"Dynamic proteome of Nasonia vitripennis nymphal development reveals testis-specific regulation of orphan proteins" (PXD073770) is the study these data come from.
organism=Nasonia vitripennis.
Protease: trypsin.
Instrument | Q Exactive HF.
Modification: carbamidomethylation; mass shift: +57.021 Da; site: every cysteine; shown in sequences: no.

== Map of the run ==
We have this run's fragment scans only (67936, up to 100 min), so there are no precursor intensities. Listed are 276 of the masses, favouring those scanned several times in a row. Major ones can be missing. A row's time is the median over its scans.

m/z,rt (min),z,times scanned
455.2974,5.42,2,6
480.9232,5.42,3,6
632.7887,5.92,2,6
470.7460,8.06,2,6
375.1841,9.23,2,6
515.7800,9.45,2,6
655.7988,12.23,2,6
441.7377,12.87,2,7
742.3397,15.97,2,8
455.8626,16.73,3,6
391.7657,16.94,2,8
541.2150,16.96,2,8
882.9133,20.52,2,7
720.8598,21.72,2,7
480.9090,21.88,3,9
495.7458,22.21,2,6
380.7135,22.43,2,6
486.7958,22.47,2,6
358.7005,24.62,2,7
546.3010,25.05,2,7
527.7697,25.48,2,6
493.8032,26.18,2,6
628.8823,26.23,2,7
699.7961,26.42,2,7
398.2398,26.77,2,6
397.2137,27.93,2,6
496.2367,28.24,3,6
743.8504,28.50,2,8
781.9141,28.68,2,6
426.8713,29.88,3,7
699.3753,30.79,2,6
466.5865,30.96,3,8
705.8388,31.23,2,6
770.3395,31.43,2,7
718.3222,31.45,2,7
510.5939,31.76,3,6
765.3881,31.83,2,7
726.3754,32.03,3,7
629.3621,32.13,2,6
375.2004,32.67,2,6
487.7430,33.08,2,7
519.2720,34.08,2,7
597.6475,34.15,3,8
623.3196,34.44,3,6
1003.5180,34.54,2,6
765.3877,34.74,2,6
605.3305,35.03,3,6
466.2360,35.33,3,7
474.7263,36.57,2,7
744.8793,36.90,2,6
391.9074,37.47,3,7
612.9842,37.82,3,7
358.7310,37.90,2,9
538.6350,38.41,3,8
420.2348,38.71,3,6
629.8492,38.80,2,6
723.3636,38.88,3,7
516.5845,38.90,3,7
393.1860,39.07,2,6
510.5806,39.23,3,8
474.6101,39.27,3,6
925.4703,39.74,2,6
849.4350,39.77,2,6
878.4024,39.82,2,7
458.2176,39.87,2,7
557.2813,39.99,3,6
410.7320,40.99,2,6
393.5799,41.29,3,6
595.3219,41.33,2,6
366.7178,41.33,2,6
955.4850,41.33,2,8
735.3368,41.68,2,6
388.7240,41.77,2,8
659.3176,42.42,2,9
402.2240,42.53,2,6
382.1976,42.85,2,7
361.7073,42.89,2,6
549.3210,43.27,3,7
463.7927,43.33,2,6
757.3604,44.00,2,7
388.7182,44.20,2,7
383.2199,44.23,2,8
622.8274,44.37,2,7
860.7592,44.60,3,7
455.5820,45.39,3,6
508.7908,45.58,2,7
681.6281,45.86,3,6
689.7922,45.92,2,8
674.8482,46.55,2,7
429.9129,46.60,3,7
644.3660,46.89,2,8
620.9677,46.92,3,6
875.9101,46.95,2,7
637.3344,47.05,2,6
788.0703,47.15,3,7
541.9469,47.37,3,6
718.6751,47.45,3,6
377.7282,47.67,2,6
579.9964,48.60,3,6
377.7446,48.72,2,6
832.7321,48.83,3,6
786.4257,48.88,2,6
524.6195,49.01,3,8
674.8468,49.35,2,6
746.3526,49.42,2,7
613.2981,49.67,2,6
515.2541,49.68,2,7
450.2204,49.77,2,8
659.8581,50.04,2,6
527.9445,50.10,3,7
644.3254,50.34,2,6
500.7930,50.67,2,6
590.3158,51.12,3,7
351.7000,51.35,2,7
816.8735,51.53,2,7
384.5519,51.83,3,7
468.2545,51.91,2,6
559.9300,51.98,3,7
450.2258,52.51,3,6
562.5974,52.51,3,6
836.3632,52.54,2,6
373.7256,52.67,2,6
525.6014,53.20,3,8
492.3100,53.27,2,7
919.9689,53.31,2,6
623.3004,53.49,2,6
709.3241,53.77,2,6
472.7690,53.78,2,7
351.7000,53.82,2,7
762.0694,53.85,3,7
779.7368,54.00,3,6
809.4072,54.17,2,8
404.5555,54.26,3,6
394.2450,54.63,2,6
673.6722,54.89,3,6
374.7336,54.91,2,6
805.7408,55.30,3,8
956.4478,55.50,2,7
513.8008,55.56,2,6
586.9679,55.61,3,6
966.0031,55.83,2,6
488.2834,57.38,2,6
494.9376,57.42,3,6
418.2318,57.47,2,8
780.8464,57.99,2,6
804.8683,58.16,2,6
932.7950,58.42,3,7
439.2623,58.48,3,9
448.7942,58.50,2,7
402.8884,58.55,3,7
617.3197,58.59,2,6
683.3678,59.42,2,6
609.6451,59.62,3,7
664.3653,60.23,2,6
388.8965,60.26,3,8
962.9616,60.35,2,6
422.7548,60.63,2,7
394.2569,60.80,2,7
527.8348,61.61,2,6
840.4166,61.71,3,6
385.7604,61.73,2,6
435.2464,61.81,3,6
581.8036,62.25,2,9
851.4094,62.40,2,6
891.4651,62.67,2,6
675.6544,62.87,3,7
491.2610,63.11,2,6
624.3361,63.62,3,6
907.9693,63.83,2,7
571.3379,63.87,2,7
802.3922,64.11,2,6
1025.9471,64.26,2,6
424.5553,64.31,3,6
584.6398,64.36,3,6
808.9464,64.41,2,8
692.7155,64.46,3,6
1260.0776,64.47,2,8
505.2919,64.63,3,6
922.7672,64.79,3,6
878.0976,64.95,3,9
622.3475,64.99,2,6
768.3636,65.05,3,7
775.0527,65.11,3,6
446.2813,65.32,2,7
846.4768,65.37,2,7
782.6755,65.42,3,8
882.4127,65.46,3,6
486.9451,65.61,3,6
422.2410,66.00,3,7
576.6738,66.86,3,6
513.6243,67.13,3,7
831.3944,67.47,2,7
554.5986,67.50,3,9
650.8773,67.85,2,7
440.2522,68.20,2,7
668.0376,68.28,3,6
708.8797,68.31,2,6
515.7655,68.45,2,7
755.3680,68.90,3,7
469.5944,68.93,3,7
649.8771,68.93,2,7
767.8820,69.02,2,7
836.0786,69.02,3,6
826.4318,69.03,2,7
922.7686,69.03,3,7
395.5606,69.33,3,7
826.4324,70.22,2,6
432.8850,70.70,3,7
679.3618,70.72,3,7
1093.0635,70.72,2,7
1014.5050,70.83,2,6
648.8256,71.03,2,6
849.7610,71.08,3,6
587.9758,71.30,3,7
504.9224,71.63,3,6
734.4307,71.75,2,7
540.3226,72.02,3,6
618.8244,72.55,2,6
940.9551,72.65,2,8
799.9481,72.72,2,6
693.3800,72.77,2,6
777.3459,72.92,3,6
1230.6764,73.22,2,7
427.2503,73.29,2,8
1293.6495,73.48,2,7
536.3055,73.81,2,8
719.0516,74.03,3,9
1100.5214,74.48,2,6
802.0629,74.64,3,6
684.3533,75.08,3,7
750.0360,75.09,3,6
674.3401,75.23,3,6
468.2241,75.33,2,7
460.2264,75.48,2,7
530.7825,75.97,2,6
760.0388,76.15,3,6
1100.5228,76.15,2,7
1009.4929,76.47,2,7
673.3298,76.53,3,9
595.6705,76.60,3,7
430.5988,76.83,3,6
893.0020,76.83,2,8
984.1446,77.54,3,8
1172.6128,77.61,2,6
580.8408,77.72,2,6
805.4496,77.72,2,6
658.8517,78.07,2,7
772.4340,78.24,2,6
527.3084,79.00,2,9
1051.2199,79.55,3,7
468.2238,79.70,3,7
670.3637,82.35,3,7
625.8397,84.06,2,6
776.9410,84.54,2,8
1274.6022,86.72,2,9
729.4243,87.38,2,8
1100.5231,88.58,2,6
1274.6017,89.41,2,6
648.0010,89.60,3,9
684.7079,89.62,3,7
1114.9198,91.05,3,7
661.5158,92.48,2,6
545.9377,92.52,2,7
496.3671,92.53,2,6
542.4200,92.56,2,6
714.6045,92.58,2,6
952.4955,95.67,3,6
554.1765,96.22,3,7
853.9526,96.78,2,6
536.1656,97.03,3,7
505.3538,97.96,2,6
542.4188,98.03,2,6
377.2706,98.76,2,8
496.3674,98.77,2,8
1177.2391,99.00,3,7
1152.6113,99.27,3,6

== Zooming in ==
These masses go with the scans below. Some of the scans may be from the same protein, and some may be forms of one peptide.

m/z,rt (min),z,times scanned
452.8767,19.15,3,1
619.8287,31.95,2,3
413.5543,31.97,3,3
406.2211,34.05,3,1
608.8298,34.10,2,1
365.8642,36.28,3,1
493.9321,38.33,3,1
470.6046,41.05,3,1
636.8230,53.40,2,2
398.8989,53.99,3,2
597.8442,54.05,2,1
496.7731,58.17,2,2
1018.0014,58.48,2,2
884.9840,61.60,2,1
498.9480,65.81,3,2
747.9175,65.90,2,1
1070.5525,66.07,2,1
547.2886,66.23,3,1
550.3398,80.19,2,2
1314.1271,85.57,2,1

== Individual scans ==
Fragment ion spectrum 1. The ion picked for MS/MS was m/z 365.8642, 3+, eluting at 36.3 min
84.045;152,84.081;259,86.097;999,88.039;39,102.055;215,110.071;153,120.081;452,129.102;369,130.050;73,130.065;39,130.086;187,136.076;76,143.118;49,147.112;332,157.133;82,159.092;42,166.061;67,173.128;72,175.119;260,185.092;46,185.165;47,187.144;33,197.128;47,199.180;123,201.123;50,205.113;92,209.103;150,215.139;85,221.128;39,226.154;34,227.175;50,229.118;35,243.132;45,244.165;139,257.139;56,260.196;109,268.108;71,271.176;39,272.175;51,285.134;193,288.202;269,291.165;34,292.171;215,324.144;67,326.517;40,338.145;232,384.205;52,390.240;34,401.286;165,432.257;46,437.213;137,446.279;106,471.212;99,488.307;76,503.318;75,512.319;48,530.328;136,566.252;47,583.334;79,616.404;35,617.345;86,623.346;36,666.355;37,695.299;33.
Likeliest peptide: AHEVEELLR (0.99)
From: Peripheral plasma membrane protein CASK (A0A7M7QXP0)
Identified fragments: 175.119 -> y1+, 288.202 -> y2+, 401.286 -> y3+, 530.328 -> y4+, 209.103 -> b2+, 338.145 -> b3+, 437.213 -> b4+, 566.252 -> b5+, 695.299 -> b6+, 271.176 -> y2-NH3+, 512.319 -> y4-H2O+, 84.045 -> Imm-E-H2O, 86.097 -> Imm-L/I, 102.055 -> Imm-E, 110.071 -> Imm-H

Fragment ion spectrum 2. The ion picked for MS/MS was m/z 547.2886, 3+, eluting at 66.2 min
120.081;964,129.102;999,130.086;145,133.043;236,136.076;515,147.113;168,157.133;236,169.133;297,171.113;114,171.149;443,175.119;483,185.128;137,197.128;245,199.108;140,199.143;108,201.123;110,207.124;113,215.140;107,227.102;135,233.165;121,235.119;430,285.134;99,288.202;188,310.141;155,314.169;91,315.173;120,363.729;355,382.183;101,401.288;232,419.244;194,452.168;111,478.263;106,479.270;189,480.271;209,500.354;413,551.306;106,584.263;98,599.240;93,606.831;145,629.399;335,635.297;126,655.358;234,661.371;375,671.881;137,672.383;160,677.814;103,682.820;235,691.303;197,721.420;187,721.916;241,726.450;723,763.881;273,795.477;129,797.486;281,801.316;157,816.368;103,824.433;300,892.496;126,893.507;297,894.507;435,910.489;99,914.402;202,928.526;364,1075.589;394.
Likeliest peptide: IGCPHFMAPEVILR (0.99)
From: Peripheral plasma membrane protein CASK (A0A7M7QXP0)
Identified fragments: 175.119 -> y1+, 288.202 -> y2+, 401.288 -> y3+, 500.354 -> y4+, 629.399 -> y5+, 726.450 -> y6+, 363.729 -> y6++, 797.486 -> y7+, 928.526 -> y8+, 1075.589 -> y9+, 606.831 -> y10++, 655.358 -> y11++, 763.881 -> y13++, 171.113 -> b2+, 914.402 -> b8+, 452.168 -> int. GCPH, 584.263 -> int. PHFMA, 120.081 -> Imm-F, 133.043 -> Imm-C(cam)
Probably co-isolated: FKPPDACYIELMR [z=3] - 419.244 -> y3+, 661.371 -> y5+, 816.368 -> b7+, 824.433 -> y6+

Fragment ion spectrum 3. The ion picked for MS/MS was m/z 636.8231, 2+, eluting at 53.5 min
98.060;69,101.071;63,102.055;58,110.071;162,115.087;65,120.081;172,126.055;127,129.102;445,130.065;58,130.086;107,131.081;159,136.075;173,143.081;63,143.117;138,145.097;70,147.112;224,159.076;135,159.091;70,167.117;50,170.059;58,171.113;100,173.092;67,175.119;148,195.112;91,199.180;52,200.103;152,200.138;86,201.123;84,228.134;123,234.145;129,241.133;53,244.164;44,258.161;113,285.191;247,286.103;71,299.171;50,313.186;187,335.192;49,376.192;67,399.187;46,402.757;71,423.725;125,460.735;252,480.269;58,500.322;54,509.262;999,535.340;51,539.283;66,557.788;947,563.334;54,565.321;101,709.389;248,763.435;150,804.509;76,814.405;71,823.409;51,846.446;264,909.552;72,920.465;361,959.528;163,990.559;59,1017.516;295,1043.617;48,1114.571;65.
Likeliest peptide: SAPPPCEIFVR (0.99)
From: Peripheral plasma membrane protein CASK (A0A7M7QXP0)
Identified fragments: 175.119 -> y1+, 823.409 -> y6+, 920.465 -> y7+, 460.735 -> y7++, 1017.516 -> y8+, 509.262 -> y8++, 1114.571 -> y9+, 557.788 -> y9++, 159.076 -> b2+, 131.081 -> a2+, 228.134 -> a3+, 167.117 -> int. PP-CO, 195.112 -> int. PP, 102.055 -> Imm-E, 120.081 -> Imm-F

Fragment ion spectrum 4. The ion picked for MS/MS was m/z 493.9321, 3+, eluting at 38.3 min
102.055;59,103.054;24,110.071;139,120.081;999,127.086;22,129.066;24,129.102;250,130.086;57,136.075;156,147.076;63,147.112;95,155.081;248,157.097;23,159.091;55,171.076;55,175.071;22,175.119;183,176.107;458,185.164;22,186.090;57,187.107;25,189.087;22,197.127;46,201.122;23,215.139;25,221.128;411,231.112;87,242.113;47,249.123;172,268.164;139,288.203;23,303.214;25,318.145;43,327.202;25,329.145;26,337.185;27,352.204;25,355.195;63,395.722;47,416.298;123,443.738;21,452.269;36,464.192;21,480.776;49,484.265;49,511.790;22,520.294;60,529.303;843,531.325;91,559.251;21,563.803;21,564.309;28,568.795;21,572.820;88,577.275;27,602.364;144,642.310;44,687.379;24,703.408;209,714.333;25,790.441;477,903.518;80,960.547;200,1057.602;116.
Likeliest peptide: FTSSPGLSTADLKR (0.99)
From: Peripheral plasma membrane protein CASK (A0A7M7QXP0)
Identified fragments: 175.119 -> y1+, 303.214 -> y2+, 416.298 -> y3+, 531.325 -> y4+, 602.364 -> y5+, 703.408 -> y6+, 352.204 -> y6++, 790.441 -> y7+, 395.722 -> y7++, 903.518 -> y8+, 452.269 -> y8++, 960.547 -> y9+, 480.776 -> y9++, 1057.602 -> y10+, 529.303 -> y10++, 572.820 -> y11++, 249.123 -> b2+, 520.294 -> y10-H2O++, 564.309 -> y11-NH3++, 231.112 -> b2-H2O+, 318.145 -> b3-H2O+, 559.251 -> b6-H2O+, 221.128 -> a2+, 127.086 -> int. PG-CO, 147.076 -> int. SS-CO, 155.081 -> int. PG, 171.076 -> int. TS-H2O, 175.071 -> int. SS, 189.087 -> int. TS, 201.122 -> int. LS, 242.113 -> int. SPG, 268.164 -> int. PGL, 329.145 -> int. SSPG, 355.195 -> int. SPGL, 120.081 -> Imm-F

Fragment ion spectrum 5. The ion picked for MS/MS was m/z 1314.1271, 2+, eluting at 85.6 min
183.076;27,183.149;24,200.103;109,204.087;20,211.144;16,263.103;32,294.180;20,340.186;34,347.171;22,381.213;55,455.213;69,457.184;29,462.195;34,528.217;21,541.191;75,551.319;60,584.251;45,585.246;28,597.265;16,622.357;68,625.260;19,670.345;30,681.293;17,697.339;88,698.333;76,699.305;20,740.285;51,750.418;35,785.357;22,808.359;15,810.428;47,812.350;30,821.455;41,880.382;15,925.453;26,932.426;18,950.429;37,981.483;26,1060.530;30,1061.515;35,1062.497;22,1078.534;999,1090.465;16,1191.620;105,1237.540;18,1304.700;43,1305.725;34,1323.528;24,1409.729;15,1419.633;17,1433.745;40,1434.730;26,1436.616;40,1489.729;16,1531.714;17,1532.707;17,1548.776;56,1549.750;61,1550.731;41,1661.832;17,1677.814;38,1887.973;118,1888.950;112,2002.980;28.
Likeliest peptide: AQFDYDPLEDELIPCAQAGISFK (0.99)
From: Peripheral plasma membrane protein CASK (A0A7M7QXP0)
Identified fragments: 294.180 -> y2+, 381.213 -> y3+, 551.319 -> y5+, 622.357 -> y6+, 750.418 -> y7+, 821.455 -> y8+, 981.483 -> y9+, 1078.534 -> y10+, 1191.620 -> y11+, 1304.700 -> y12+, 1433.745 -> y13+, 1548.776 -> y14+, 1677.814 -> y15+, 1887.973 -> y17+, 2002.980 -> y18+, 200.103 -> b2+, 347.171 -> b3+, 462.195 -> b4+, 625.260 -> b5+, 740.285 -> b6+, 950.429 -> b8+, 1323.528 -> b11+, 1436.616 -> b12+, 1060.530 -> y10-H2O+, 1061.515 -> y10-NH3+, 183.076 -> b2-NH3+, 932.426 -> b8-H2O+, 1531.714 -> b13-H2O+, 597.265 -> a5+, 183.149 -> int. PL-CO, 211.144 -> int. PL, 263.103 -> int. FD, 340.186 -> int. PLE, 455.213 -> int. DPLE, 457.184 -> int. PCAQ, 541.191 -> int. FDYD, 585.246 -> int. PCAQAG, 697.339 -> int. PLEDEL, 1532.707 -> b13-H2O+ isotope

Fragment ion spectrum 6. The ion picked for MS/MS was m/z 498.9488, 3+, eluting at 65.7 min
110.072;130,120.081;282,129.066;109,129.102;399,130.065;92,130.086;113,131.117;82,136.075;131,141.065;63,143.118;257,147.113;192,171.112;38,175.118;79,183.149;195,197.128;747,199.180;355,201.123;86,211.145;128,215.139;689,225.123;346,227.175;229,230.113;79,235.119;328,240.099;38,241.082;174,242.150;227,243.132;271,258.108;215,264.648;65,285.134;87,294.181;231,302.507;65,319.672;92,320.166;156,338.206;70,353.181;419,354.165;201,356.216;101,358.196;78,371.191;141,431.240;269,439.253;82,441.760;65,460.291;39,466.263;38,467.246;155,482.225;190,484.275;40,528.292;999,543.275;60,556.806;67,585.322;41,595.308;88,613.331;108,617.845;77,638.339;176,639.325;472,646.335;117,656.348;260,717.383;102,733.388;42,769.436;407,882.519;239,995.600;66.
Likeliest peptide: ELQELLIQPHFK (0.99)
From: Peripheral plasma membrane protein CASK (A0A7M7QXP0)
Identified fragments: 147.113 -> y1+, 294.181 -> y2+, 431.240 -> y3+, 528.292 -> y4+, 264.648 -> y4++, 656.348 -> y5+, 769.436 -> y6+, 882.519 -> y7+, 441.760 -> y7++, 995.600 -> y8+, 243.132 -> b2+, 371.191 -> b3+, 129.102 -> y1-H2O+, 130.086 -> y1-NH3+, 639.325 -> y5-NH3+, 320.166 -> y5-NH3++, 617.845 -> y10-H2O++, 225.123 -> b2-H2O+, 353.181 -> b3-H2O+, 354.165 -> b3-NH3+, 482.225 -> b4-H2O+, 595.308 -> b5-H2O+, 215.139 -> a2+, 199.180 -> int. LL-CO, 227.175 -> int. LL, 230.113 -> int. QE-CO, 235.119 -> int. PH, 240.099 -> int. QE-H2O, 242.150 -> int. LQ, 258.108 -> int. QE, 285.134 -> int. HF, 338.206 -> int. ELL-H2O, 356.216 -> int. ELL, 484.275 -> int. LQEL, 110.072 -> Imm-H, 120.081 -> Imm-F

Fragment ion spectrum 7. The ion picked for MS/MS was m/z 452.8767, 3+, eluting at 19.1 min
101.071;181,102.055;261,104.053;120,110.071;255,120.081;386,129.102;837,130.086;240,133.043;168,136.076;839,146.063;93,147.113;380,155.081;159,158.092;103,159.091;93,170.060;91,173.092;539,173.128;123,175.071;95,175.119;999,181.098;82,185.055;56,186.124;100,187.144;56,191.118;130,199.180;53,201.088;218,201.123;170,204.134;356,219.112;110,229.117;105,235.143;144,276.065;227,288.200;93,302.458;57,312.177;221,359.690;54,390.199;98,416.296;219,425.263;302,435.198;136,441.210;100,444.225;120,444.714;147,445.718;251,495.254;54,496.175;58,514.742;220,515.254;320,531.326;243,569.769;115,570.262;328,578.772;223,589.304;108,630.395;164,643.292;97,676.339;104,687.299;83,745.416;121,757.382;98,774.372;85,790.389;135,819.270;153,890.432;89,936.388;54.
Likeliest peptide: AEQFYRGDGEGK (0.90)
From: 2-oxoglutarate dehydrogenase complex component E1 (A0A7M7QUE5)
Identified fragments: 147.113 -> y1+, 204.134 -> y2+, 390.199 -> y4+, 441.210 -> y8++, 514.742 -> y9++, 578.772 -> y10++, 643.292 -> y11++, 201.088 -> b2+, 129.102 -> y1-H2O+, 130.086 -> y1-NH3+, 186.124 -> y2-H2O+, 569.769 -> y10-H2O++, 570.262 -> y10-NH3++, 173.092 -> a2+, 101.071 -> Imm-Q, 102.055 -> Imm-E, 120.081 -> Imm-F, 136.076 -> Imm-Y

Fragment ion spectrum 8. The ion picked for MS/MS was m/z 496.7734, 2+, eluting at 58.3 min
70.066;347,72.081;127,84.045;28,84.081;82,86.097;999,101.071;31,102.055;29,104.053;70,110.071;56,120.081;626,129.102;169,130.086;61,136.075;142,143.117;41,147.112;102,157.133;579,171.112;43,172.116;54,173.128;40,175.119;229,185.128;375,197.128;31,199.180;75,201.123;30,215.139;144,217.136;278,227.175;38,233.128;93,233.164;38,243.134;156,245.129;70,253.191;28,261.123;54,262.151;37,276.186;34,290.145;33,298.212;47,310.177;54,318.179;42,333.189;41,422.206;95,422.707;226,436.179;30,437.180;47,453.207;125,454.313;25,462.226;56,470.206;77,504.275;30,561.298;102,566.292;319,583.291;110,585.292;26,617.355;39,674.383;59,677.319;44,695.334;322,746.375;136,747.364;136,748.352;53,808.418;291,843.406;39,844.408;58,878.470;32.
Likeliest peptide: ALLEIYDR (0.99)
From: Peripheral plasma membrane protein CASK (A0A7M7QXP0)
Identified fragments: 175.119 -> y1+, 290.145 -> y2+, 453.207 -> y3+, 566.292 -> y4+, 695.334 -> y5+, 808.418 -> y6+, 185.128 -> b2+, 298.212 -> b3+, 436.179 -> y3-NH3+, 677.319 -> y5-H2O+, 157.133 -> a2+, 199.180 -> int. LL-CO, 215.139 -> int. LE-CO, 227.175 -> int. LL, 243.134 -> int. LE, 84.045 -> Imm-E-H2O, 86.097 -> Imm-L/I, 102.055 -> Imm-E, 136.075 -> Imm-Y

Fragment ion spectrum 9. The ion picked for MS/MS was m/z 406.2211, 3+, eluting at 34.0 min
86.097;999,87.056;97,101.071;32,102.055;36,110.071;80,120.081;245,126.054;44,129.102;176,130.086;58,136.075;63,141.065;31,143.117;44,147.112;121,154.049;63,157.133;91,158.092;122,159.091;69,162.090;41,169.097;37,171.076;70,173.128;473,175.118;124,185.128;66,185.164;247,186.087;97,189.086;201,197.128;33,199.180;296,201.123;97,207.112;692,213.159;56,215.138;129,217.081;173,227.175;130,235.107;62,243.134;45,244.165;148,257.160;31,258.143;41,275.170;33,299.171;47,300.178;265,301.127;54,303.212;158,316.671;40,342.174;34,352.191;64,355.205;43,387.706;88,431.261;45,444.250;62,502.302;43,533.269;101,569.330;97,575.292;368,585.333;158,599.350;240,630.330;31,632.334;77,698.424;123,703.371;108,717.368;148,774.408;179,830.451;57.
Likeliest peptide: SEILAAVDDKR (0.99)
From: Peripheral plasma membrane protein CASK (A0A7M7QXP0)
Identified fragments: 175.118 -> y1+, 303.212 -> y2+, 533.269 -> y4+, 632.334 -> y5+, 316.671 -> y5++, 703.371 -> y6+, 352.191 -> y6++, 774.408 -> y7+, 387.706 -> y7++, 444.250 -> y8++, 217.081 -> b2+, 158.092 -> y1-NH3+, 189.086 -> a2+, 86.097 -> Imm-L/I, 102.055 -> Imm-E
Probably co-isolated: SLNAISFQHAK [z=3] - 147.112 -> y1+, 201.123 -> b2+, 355.205 -> y3+, 630.330 -> y5+, 717.368 -> y6+, 830.451 -> y7+

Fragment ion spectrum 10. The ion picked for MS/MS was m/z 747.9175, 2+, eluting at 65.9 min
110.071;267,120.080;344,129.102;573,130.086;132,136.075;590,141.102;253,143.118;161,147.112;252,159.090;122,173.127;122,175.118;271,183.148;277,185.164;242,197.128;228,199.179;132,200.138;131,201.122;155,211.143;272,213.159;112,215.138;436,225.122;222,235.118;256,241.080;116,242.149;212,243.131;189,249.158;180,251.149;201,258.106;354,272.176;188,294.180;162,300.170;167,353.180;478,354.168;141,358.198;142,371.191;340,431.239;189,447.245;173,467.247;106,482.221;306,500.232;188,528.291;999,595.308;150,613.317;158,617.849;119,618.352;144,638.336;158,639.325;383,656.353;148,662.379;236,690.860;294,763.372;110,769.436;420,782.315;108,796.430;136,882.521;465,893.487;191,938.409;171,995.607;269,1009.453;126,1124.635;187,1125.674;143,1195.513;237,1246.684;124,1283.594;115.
The same neutral mass as scan 6, at another charge and at about the same time. The peaks in common include scan 6's y1+, y2+, y3+, y4+, y5+, y6+, y7+ and y8+.
Likeliest peptide: ELQELLIQPHFK (0.99)
From: Peripheral plasma membrane protein CASK (A0A7M7QXP0)
Identified fragments: 147.112 -> y1+, 294.180 -> y2+, 431.239 -> y3+, 528.291 -> y4+, 656.353 -> y5+, 769.436 -> y6+, 882.521 -> y7+, 995.607 -> y8+, 1124.635 -> y9+, 243.131 -> b2+, 371.191 -> b3+, 500.232 -> b4+, 613.317 -> b5+, 129.102 -> y1-H2O+, 130.086 -> y1-NH3+, 639.325 -> y5-NH3+, 617.849 -> y10-H2O++, 225.122 -> b2-H2O+, 353.180 -> b3-H2O+, 354.168 -> b3-NH3+, 482.221 -> b4-H2O+, 595.308 -> b5-H2O+, 215.138 -> a2+, 235.118 -> int. PH, 242.149 -> int. LQ, 258.106 -> int. QE, 110.071 -> Imm-H, 120.080 -> Imm-F, 618.352 -> y10-H2O++ isotope

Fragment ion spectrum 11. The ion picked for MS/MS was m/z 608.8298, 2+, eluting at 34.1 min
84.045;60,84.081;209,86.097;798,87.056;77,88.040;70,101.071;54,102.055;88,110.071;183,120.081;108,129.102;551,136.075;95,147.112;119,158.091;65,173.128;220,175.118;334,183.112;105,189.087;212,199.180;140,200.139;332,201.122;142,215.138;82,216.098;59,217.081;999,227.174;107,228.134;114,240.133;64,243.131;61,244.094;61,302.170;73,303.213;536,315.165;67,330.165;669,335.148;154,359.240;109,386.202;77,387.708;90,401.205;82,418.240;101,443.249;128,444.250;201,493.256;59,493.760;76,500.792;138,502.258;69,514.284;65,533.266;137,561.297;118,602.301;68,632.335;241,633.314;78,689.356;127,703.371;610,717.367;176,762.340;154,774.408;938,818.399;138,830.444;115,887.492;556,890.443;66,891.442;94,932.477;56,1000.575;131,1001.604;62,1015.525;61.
Same neutral mass as scan 9, in a different charge state and at about the same time. The peaks in common include that scan's y1+, y2+, y4+, y5+, y6+, y7+, y7++ and y8++.
Likeliest peptide: SEILAAVDDKR (0.99)
From: Peripheral plasma membrane protein CASK (A0A7M7QXP0)
Identified fragments: 175.118 -> y1+, 303.213 -> y2+, 418.240 -> y3+, 533.266 -> y4+, 632.335 -> y5+, 703.371 -> y6+, 774.408 -> y7+, 387.708 -> y7++, 887.492 -> y8+, 444.250 -> y8++, 1000.575 -> y9+, 500.792 -> y9++, 217.081 -> b2+, 330.165 -> b3+, 443.249 -> b4+, 514.284 -> b5+, 158.091 -> y1-NH3+, 189.087 -> a2+, 302.170 -> a3+, 199.180 -> int. IL-CO, 215.138 -> int. EI-CO, 227.174 -> int. IL, 243.131 -> int. EI, 84.045 -> Imm-E-H2O, 84.081 -> Imm-K-NH3, 86.097 -> Imm-L/I, 88.040 -> Imm-D, 102.055 -> Imm-E

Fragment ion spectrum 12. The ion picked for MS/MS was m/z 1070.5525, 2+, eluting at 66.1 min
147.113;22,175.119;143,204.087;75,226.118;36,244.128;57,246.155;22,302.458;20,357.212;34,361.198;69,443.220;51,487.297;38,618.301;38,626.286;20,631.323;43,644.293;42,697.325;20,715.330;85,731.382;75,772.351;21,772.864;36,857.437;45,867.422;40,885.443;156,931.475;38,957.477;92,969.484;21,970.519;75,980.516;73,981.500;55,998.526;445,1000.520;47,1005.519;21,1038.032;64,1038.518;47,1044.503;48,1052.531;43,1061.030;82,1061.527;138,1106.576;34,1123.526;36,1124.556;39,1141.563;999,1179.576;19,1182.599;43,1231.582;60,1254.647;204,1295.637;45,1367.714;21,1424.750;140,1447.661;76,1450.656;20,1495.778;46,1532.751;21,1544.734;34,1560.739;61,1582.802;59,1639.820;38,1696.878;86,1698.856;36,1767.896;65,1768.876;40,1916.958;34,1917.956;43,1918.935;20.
Likeliest peptide: KDQAGGSAGLIPSPELQEWR at M+1 (0.99)
From: Peripheral plasma membrane protein CASK (A0A7M7QXP0)
Identified fragments: 175.119 -> y1+, 361.198 -> y2+, 618.301 -> y4+, 731.382 -> y5+, 957.477 -> y7+, 1044.503 -> y8+, 1141.563 -> y9+, 1254.647 -> y10+, 1367.714 -> y11+, 1424.750 -> y12+, 1495.778 -> y13+, 1582.802 -> y14+, 1639.820 -> y15+, 1696.878 -> y16+, 1767.896 -> y17+, 244.128 -> b2+, 443.220 -> b4+, 644.293 -> b7+, 715.330 -> b8+, 772.351 -> b9+, 885.443 -> b10+, 998.526 -> b11+, 1182.599 -> b13+, 1124.556 -> y9-NH3+, 226.118 -> b2-H2O+, 626.286 -> b7-H2O+, 697.325 -> b8-H2O+, 867.422 -> b10-H2O+, 980.516 -> b11-H2O+, 981.500 -> b11-NH3+, 631.323 -> b14-H2O++, 1061.030 -> p-H2O++, 1061.527 -> p-NH3++

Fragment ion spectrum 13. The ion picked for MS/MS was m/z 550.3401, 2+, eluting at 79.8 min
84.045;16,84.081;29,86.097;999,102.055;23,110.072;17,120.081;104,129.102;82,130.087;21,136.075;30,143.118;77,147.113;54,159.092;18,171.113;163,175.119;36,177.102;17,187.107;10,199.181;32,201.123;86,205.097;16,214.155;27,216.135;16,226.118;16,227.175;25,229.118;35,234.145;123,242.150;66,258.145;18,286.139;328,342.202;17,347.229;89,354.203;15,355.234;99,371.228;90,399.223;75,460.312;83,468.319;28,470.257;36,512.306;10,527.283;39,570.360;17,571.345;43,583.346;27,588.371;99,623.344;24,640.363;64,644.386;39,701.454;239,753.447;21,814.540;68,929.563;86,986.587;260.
Likeliest peptide: IGDILQIISK (0.99)
From: Peripheral plasma membrane protein CASK (A0A7M7QXP0)
Identified fragments: 147.113 -> y1+, 234.145 -> y2+, 347.229 -> y3+, 460.312 -> y4+, 588.371 -> y5+, 701.454 -> y6+, 814.540 -> y7+, 929.563 -> y8+, 986.587 -> y9+, 171.113 -> b2+, 286.139 -> b3+, 399.223 -> b4+, 512.306 -> b5+, 640.363 -> b6+, 753.447 -> b7+, 129.102 -> y1-H2O+, 130.087 -> y1-NH3+, 216.135 -> y2-H2O+, 570.360 -> y5-H2O+, 571.345 -> y5-NH3+, 623.344 -> b6-NH3+, 143.118 -> a2+, 258.145 -> a3+, 371.228 -> a4+, 199.181 -> int. IL-CO, 201.123 -> int. IS, 214.155 -> int. LQ-CO, 227.175 -> int. IL, 229.118 -> int. DI, 242.150 -> int. LQ, 342.202 -> int. DIL, 355.234 -> int. ILQ, 468.319 -> int. ILQI, 470.257 -> int. DILQ, 84.045 -> Imm-Q-NH3, 84.081 -> Imm-K-NH3, 86.097 -> Imm-L/I

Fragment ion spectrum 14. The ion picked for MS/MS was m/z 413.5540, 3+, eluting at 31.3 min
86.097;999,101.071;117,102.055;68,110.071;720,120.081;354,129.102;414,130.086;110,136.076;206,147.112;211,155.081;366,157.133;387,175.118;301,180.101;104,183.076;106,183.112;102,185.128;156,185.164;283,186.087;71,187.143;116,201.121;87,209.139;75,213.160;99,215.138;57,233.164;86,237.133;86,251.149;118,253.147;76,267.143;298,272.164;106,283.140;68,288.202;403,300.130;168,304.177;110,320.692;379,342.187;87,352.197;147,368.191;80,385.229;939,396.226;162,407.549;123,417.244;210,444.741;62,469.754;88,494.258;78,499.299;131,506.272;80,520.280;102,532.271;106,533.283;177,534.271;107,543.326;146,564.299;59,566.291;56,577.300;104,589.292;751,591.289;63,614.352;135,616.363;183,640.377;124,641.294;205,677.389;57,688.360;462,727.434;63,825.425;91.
Likeliest peptide: QATLHVGDEIR (0.99)
From: Peripheral plasma membrane protein CASK (A0A7M7QXP0)
Identified fragments: 175.118 -> y1+, 288.202 -> y2+, 417.244 -> y3+, 532.271 -> y4+, 589.292 -> y5+, 688.360 -> y6+, 825.425 -> y7+, 469.754 -> y8++, 520.280 -> y9++, 183.076 -> b2-NH3+, 283.140 -> b3-H2O+, 396.226 -> b4-H2O+, 533.283 -> b5-H2O+, 534.271 -> b5-NH3+, 267.143 -> b5-H2O++, 101.071 -> a1+, 407.549 -> p-H2O+++, 187.143 -> int. TL-CO, 209.139 -> int. HV-CO, 215.138 -> int. TL, 237.133 -> int. HV, 251.149 -> int. LH, 352.197 -> int. TLH, 86.097 -> Imm-L/I, 102.055 -> Imm-E, 110.071 -> Imm-H

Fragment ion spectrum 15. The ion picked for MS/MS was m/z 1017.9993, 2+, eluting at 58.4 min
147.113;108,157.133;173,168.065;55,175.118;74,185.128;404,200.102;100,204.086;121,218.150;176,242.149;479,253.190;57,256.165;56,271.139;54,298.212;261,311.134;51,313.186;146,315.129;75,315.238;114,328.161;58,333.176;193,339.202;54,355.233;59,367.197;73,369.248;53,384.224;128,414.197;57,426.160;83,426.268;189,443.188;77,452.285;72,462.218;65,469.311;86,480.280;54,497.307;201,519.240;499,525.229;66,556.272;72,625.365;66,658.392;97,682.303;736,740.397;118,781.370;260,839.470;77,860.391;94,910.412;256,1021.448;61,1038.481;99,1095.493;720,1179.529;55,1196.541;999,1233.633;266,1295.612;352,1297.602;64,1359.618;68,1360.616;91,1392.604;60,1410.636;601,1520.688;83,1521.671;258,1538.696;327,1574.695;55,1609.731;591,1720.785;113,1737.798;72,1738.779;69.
Likeliest peptide: ALLQAQDVTGQEVYGEDAK (0.99)
From: Peripheral plasma membrane protein CASK (A0A7M7QXP0)
Identified fragments: 147.113 -> y1+, 218.150 -> y2+, 333.176 -> y3+, 462.218 -> y4+, 519.240 -> y5+, 682.303 -> y6+, 781.370 -> y7+, 910.412 -> y8+, 1038.481 -> y9+, 1095.493 -> y10+, 1196.541 -> y11+, 1295.612 -> y12+, 1410.636 -> y13+, 1538.696 -> y14+, 1609.731 -> y15+, 1737.798 -> y16+, 185.128 -> b2+, 298.212 -> b3+, 426.268 -> b4+, 497.307 -> b5+, 625.365 -> b6+, 740.397 -> b7+, 1021.448 -> y9-NH3+, 1520.688 -> y14-H2O+, 1521.671 -> y14-NH3+, 860.391 -> y16-H2O++, 480.280 -> b5-NH3+, 157.133 -> a2+, 469.311 -> a5+, 200.102 -> int. QA, 242.149 -> int. LQ, 313.186 -> int. LQA, 315.129 -> int. AQD, 328.161 -> int. QAQ, 355.233 -> int. LLQ, 414.197 -> int. AQDV, 443.188 -> int. QAQD

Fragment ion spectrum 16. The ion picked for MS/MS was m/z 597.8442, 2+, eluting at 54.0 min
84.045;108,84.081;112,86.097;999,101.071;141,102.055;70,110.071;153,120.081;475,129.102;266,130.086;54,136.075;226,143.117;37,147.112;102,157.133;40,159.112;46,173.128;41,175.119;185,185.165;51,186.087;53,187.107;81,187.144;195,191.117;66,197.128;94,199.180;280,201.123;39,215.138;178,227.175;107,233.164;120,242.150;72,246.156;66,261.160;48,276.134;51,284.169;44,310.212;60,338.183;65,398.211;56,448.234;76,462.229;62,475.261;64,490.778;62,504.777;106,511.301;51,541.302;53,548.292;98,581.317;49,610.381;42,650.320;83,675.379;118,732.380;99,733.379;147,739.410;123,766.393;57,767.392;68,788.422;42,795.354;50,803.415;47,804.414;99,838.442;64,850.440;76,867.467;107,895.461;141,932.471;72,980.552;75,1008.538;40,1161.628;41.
Likeliest peptide: ITIQEVLNHK (0.99)
From: Peripheral plasma membrane protein CASK (A0A7M7QXP0)
Identified fragments: 147.112 -> y1+, 284.169 -> y2+, 398.211 -> y3+, 511.301 -> y4+, 739.410 -> y6+, 867.467 -> y7+, 980.552 -> y8+, 490.778 -> y8++, 541.302 -> y9++, 215.138 -> b2+, 129.102 -> y1-H2O+, 130.086 -> y1-NH3+, 850.440 -> y7-NH3+, 197.128 -> b2-H2O+, 310.212 -> b3-H2O+, 187.144 -> a2+, 84.045 -> Imm-E-H2O, 84.081 -> Imm-K-NH3, 86.097 -> Imm-L/I, 101.071 -> Imm-Q, 102.055 -> Imm-E, 110.071 -> Imm-H

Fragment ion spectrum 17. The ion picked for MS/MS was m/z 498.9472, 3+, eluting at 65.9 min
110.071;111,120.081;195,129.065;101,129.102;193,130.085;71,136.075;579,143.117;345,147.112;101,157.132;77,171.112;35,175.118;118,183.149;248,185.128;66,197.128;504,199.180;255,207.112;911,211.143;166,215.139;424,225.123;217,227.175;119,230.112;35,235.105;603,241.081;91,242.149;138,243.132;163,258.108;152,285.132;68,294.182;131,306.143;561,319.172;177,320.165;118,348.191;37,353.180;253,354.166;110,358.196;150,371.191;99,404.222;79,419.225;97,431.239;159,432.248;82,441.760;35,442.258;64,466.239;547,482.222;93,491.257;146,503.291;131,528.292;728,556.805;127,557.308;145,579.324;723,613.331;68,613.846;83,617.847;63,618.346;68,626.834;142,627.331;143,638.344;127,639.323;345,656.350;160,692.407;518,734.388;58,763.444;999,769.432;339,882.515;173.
The same neutral mass as scan 10, in a different charge state and at about the same time. Recurring here: scan 10's b3+, y1+, y2+, y3+, y4+, y5+, y6+ and y7+.
Likeliest peptide: ELQELLIQPHFK (0.99)
From: Peripheral plasma membrane protein CASK (A0A7M7QXP0)
Identified fragments: 147.112 -> y1+, 294.182 -> y2+, 431.239 -> y3+, 528.292 -> y4+, 656.350 -> y5+, 769.432 -> y6+, 882.515 -> y7+, 441.760 -> y7++, 243.132 -> b2+, 371.191 -> b3+, 129.102 -> y1-H2O+, 130.085 -> y1-NH3+, 639.323 -> y5-NH3+, 320.165 -> y5-NH3++, 617.847 -> y10-H2O++, 618.346 -> y10-NH3++, 225.123 -> b2-H2O+, 353.180 -> b3-H2O+, 354.166 -> b3-NH3+, 482.222 -> b4-H2O+, 215.139 -> a2+, 110.071 -> Imm-H, 120.081 -> Imm-F

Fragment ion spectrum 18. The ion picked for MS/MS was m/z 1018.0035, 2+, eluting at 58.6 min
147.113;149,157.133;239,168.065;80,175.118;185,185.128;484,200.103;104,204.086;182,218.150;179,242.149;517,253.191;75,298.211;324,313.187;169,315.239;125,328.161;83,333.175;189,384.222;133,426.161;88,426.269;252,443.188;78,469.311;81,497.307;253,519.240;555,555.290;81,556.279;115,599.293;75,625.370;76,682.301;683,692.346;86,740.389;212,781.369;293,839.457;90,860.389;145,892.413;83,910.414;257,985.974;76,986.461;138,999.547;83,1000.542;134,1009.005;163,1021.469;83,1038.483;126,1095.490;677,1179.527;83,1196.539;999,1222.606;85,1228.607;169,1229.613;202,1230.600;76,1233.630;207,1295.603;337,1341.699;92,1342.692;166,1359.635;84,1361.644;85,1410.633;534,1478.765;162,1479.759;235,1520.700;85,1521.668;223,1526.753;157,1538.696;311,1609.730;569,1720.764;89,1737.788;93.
The same precursor as scan 15 and at about the same time. Shared peaks include that scan's y8+, y10+, y11+, y12+, y13+, y14+, y15+ and y16+.
Likeliest peptide: ALLQAQDVTGQEVYGEDAK (0.99)
From: Peripheral plasma membrane protein CASK (A0A7M7QXP0)
Identified fragments: 147.113 -> y1+, 218.150 -> y2+, 333.175 -> y3+, 519.240 -> y5+, 682.301 -> y6+, 781.369 -> y7+, 910.414 -> y8+, 1095.490 -> y10+, 1196.539 -> y11+, 1295.603 -> y12+, 1410.633 -> y13+, 1538.696 -> y14+, 1609.730 -> y15+, 1737.788 -> y16+, 185.128 -> b2+, 298.211 -> b3+, 426.269 -> b4+, 497.307 -> b5+, 625.370 -> b6+, 740.389 -> b7+, 839.457 -> b8+, 1521.668 -> y14-NH3+, 1720.764 -> y16-NH3+, 860.389 -> y16-H2O++, 157.133 -> a2+, 469.311 -> a5+, 1009.005 -> p-H2O++, 200.103 -> int. QA, 242.149 -> int. LQ, 313.187 -> int. LQA, 328.161 -> int. QAQ, 443.188 -> int. QAQD

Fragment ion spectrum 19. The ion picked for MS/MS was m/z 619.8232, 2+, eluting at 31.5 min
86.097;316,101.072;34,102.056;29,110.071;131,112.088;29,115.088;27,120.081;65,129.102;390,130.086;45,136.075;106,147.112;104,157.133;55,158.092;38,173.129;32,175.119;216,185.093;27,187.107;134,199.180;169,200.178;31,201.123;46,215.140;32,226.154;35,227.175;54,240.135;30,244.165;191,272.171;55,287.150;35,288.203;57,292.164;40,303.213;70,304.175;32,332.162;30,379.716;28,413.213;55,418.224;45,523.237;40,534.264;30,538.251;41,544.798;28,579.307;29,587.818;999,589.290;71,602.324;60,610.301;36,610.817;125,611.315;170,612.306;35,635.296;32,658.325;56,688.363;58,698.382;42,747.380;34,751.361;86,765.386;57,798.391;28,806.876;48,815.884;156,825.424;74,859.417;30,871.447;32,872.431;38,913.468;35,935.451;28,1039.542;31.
The same neutral mass as scan 14, at another charge and at about the same time. The peaks in common include scan 14's y1+, y2+, y5+, y6+ and y7+.
Likeliest peptide: QATLHVGDEIR (0.85)
From: Peripheral plasma membrane protein CASK (A0A7M7QXP0)
Identified fragments: 175.119 -> y1+, 288.203 -> y2+, 589.290 -> y5+, 688.363 -> y6+, 825.424 -> y7+, 413.213 -> y7++, 1039.542 -> y9+, 158.092 -> y1-NH3+, 534.264 -> b5-NH3+, 101.072 -> a1+, 610.817 -> p-H2O++, 611.315 -> p-NH3++, 86.097 -> Imm-L/I, 102.056 -> Imm-E, 110.071 -> Imm-H, 112.088 -> Imm-R-NH3

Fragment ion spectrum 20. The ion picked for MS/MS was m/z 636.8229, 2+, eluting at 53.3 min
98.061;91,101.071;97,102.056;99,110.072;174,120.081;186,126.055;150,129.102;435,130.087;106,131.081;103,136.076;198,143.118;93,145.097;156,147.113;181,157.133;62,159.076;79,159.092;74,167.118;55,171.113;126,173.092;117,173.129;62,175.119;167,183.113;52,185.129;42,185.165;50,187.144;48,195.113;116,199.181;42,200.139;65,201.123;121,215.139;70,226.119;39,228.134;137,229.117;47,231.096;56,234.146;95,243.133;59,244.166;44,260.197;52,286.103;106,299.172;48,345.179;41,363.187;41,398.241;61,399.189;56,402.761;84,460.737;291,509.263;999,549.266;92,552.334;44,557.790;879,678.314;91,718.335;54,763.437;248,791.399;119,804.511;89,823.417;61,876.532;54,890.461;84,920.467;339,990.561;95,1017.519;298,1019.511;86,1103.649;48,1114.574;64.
The same precursor as scan 3 and at about the same time. Recurring here: that scan's y1+, y6+, y7+, y7++, y8+, y8++, y9+ and y9++.
Likeliest peptide: SAPPPCEIFVR (0.99)
From: Peripheral plasma membrane protein CASK (A0A7M7QXP0)
Identified fragments: 175.119 -> y1+, 823.417 -> y6+, 920.467 -> y7+, 460.737 -> y7++, 1017.519 -> y8+, 509.263 -> y8++, 1114.574 -> y9+, 557.790 -> y9++, 159.076 -> b2+, 131.081 -> a2+, 228.134 -> a3+, 167.118 -> int. PP-CO, 195.113 -> int. PP, 215.139 -> int. EI-CO, 243.133 -> int. EI, 102.056 -> Imm-E, 120.081 -> Imm-F

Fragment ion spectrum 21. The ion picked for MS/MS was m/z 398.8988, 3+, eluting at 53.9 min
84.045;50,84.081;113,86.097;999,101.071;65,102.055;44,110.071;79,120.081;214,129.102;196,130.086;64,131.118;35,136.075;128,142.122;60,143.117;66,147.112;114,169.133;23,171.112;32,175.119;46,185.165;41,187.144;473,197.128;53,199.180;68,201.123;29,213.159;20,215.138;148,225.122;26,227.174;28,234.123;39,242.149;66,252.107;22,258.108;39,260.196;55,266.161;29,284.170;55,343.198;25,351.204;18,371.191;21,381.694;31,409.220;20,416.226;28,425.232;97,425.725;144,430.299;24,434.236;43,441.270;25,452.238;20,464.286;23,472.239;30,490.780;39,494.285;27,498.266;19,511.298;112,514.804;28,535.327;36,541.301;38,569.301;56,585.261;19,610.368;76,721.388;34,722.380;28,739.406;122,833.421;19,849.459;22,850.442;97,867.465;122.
Same neutral mass as scan 16, in a different charge state and at about the same time. Recurring here: that scan's b2+, y1+, y2+, y4+, y6+, y7+, y8++ and y9++.
Likeliest peptide: ITIQEVLNHK (0.99)
From: Peripheral plasma membrane protein CASK (A0A7M7QXP0)
Identified fragments: 147.112 -> y1+, 284.170 -> y2+, 511.298 -> y4+, 610.368 -> y5+, 739.406 -> y6+, 867.465 -> y7+, 434.236 -> y7++, 490.780 -> y8++, 541.301 -> y9++, 215.138 -> b2+, 129.102 -> y1-H2O+, 130.086 -> y1-NH3+, 266.161 -> y2-H2O+, 722.380 -> y6-NH3+, 849.459 -> y7-H2O+, 850.442 -> y7-NH3+, 425.232 -> y7-H2O++, 425.725 -> y7-NH3++, 197.128 -> b2-H2O+, 187.144 -> a2+, 185.165 -> int. VL-CO, 213.159 -> int. VL, 242.149 -> int. IQ, 252.107 -> int. NH, 258.108 -> int. QE, 343.198 -> int. TIQ, 371.191 -> int. IQE, 472.239 -> int. TIQE, 84.045 -> Imm-E-H2O, 84.081 -> Imm-K-NH3, 86.097 -> Imm-L/I, 101.071 -> Imm-Q, 102.055 -> Imm-E, 110.071 -> Imm-H

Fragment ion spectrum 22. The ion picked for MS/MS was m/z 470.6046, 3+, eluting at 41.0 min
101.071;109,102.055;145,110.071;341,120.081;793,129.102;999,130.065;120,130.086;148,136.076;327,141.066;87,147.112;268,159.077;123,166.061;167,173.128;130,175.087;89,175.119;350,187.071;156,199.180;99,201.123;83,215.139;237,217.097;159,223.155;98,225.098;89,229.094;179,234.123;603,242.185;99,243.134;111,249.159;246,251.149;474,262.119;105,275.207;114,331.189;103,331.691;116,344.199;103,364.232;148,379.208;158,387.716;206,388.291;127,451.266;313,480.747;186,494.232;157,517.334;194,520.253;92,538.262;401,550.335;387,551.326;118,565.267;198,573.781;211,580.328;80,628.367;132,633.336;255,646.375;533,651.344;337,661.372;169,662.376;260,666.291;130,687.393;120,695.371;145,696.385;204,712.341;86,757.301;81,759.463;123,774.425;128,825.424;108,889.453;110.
Likeliest peptide: IHLGETIEELKK (0.99)
From: Peripheral plasma membrane protein CASK (A0A7M7QXP0)
Identified fragments: 147.112 -> y1+, 275.207 -> y2+, 388.291 -> y3+, 517.334 -> y4+, 646.375 -> y5+, 759.463 -> y6+, 580.328 -> y10++, 251.149 -> b2+, 364.232 -> b3+, 651.344 -> b6+, 129.102 -> y1-H2O+, 130.086 -> y1-NH3+, 628.367 -> y5-H2O+, 633.336 -> b6-H2O+, 223.155 -> a2+, 102.055 -> Imm-E, 110.071 -> Imm-H
Probably co-isolated: NFADADSHVYIR [z=3] - 175.119 -> y1+, 262.119 -> b2+, 451.266 -> y3+, 550.335 -> y4+, 687.393 -> y5+, 774.425 -> y6+, 889.453 -> y7+

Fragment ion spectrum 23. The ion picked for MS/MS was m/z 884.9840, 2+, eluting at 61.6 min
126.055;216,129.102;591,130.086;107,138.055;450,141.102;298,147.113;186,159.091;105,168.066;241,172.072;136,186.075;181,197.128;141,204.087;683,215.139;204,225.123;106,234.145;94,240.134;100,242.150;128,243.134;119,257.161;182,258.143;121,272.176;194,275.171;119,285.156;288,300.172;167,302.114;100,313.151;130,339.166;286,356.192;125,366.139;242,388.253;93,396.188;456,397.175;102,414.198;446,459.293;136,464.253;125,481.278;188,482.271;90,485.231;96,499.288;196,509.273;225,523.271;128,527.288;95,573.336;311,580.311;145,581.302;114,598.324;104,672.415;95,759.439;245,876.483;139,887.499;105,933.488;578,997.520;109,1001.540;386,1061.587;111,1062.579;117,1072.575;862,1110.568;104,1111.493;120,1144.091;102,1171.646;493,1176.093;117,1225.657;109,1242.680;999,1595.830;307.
Likeliest peptide: EINGIAVANQSVNALQK (0.99)
From: Peripheral plasma membrane protein CASK (A0A7M7QXP0)
Identified fragments: 147.113 -> y1+, 275.171 -> y2+, 388.253 -> y3+, 459.293 -> y4+, 573.336 -> y5+, 759.439 -> y7+, 887.499 -> y8+, 1001.540 -> y9+, 1072.575 -> y10+, 1171.646 -> y11+, 1242.680 -> y12+, 243.134 -> b2+, 414.198 -> b4+, 527.288 -> b5+, 598.324 -> b6+, 129.102 -> y1-H2O+, 130.086 -> y1-NH3+, 257.161 -> y2-H2O+, 258.143 -> y2-NH3+, 1225.657 -> y12-NH3+, 225.123 -> b2-H2O+, 339.166 -> b3-H2O+, 396.188 -> b4-H2O+, 397.175 -> b4-NH3+, 509.273 -> b5-H2O+, 580.311 -> b6-H2O+, 215.139 -> a2+, 499.288 -> a5+, 172.072 -> int. NG, 242.150 -> int. LQ, 285.156 -> int. ING, 356.192 -> int. NGIA

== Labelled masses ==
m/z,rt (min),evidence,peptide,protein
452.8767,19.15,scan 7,AEQFYRGDGEGK,2-oxoglutarate dehydrogenase complex component E1 (A0A7M7QUE5)
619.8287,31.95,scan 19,QATLHVGDEIR,Peripheral plasma membrane protein CASK (A0A7M7QXP0)
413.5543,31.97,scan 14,QATLHVGDEIR,Peripheral plasma membrane protein CASK (A0A7M7QXP0)
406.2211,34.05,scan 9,SEILAAVDDKR,Peripheral plasma membrane protein CASK (A0A7M7QXP0)
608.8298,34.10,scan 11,SEILAAVDDKR,Peripheral plasma membrane protein CASK (A0A7M7QXP0)
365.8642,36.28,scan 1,AHEVEELLR,Peripheral plasma membrane protein CASK (A0A7M7QXP0)
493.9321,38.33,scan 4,FTSSPGLSTADLKR,Peripheral plasma membrane protein CASK (A0A7M7QXP0)
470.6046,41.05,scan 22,IHLGETIEELKK,Peripheral plasma membrane protein CASK (A0A7M7QXP0)
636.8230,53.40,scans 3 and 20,SAPPPCEIFVR,Peripheral plasma membrane protein CASK (A0A7M7QXP0)
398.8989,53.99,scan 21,ITIQEVLNHK,Peripheral plasma membrane protein CASK (A0A7M7QXP0)
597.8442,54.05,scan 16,ITIQEVLNHK,Peripheral plasma membrane protein CASK (A0A7M7QXP0)
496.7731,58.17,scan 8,ALLEIYDR,Peripheral plasma membrane protein CASK (A0A7M7QXP0)
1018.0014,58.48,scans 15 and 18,ALLQAQDVTGQEVYGEDAK,Peripheral plasma membrane protein CASK (A0A7M7QXP0)
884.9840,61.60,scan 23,EINGIAVANQSVNALQK,Peripheral plasma membrane protein CASK (A0A7M7QXP0)
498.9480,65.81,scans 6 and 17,ELQELLIQPHFK,Peripheral plasma membrane protein CASK (A0A7M7QXP0)
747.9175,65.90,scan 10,ELQELLIQPHFK,Peripheral plasma membrane protein CASK (A0A7M7QXP0)
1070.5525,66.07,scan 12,KDQAGGSAGLIPSPELQEWR at M+1,Peripheral plasma membrane protein CASK (A0A7M7QXP0)
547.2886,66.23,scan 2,IGCPHFMAPEVILR,Peripheral plasma membrane protein CASK (A0A7M7QXP0)
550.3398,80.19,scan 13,IGDILQIISK,Peripheral plasma membrane protein CASK (A0A7M7QXP0)
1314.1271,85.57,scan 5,AQFDYDPLEDELIPCAQAGISFK,Peripheral plasma membrane protein CASK (A0A7M7QXP0)

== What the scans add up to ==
- Scans 1, 2, 3, 4, 5, 6, 8, 9, 10, 11, 12, 13, 14, 15, 16, 17, 18, 19, 20, 21, 22 and 23: 15 peptides of Peripheral plasma membrane protein CASK (A0A7M7QXP0). These scans cover residues 48-61, 233-246, 318-327, 339-350, 418-428, 431-438, 458-466, 483-513, 584-611, 630-673 and 683-702 of its 948 residues.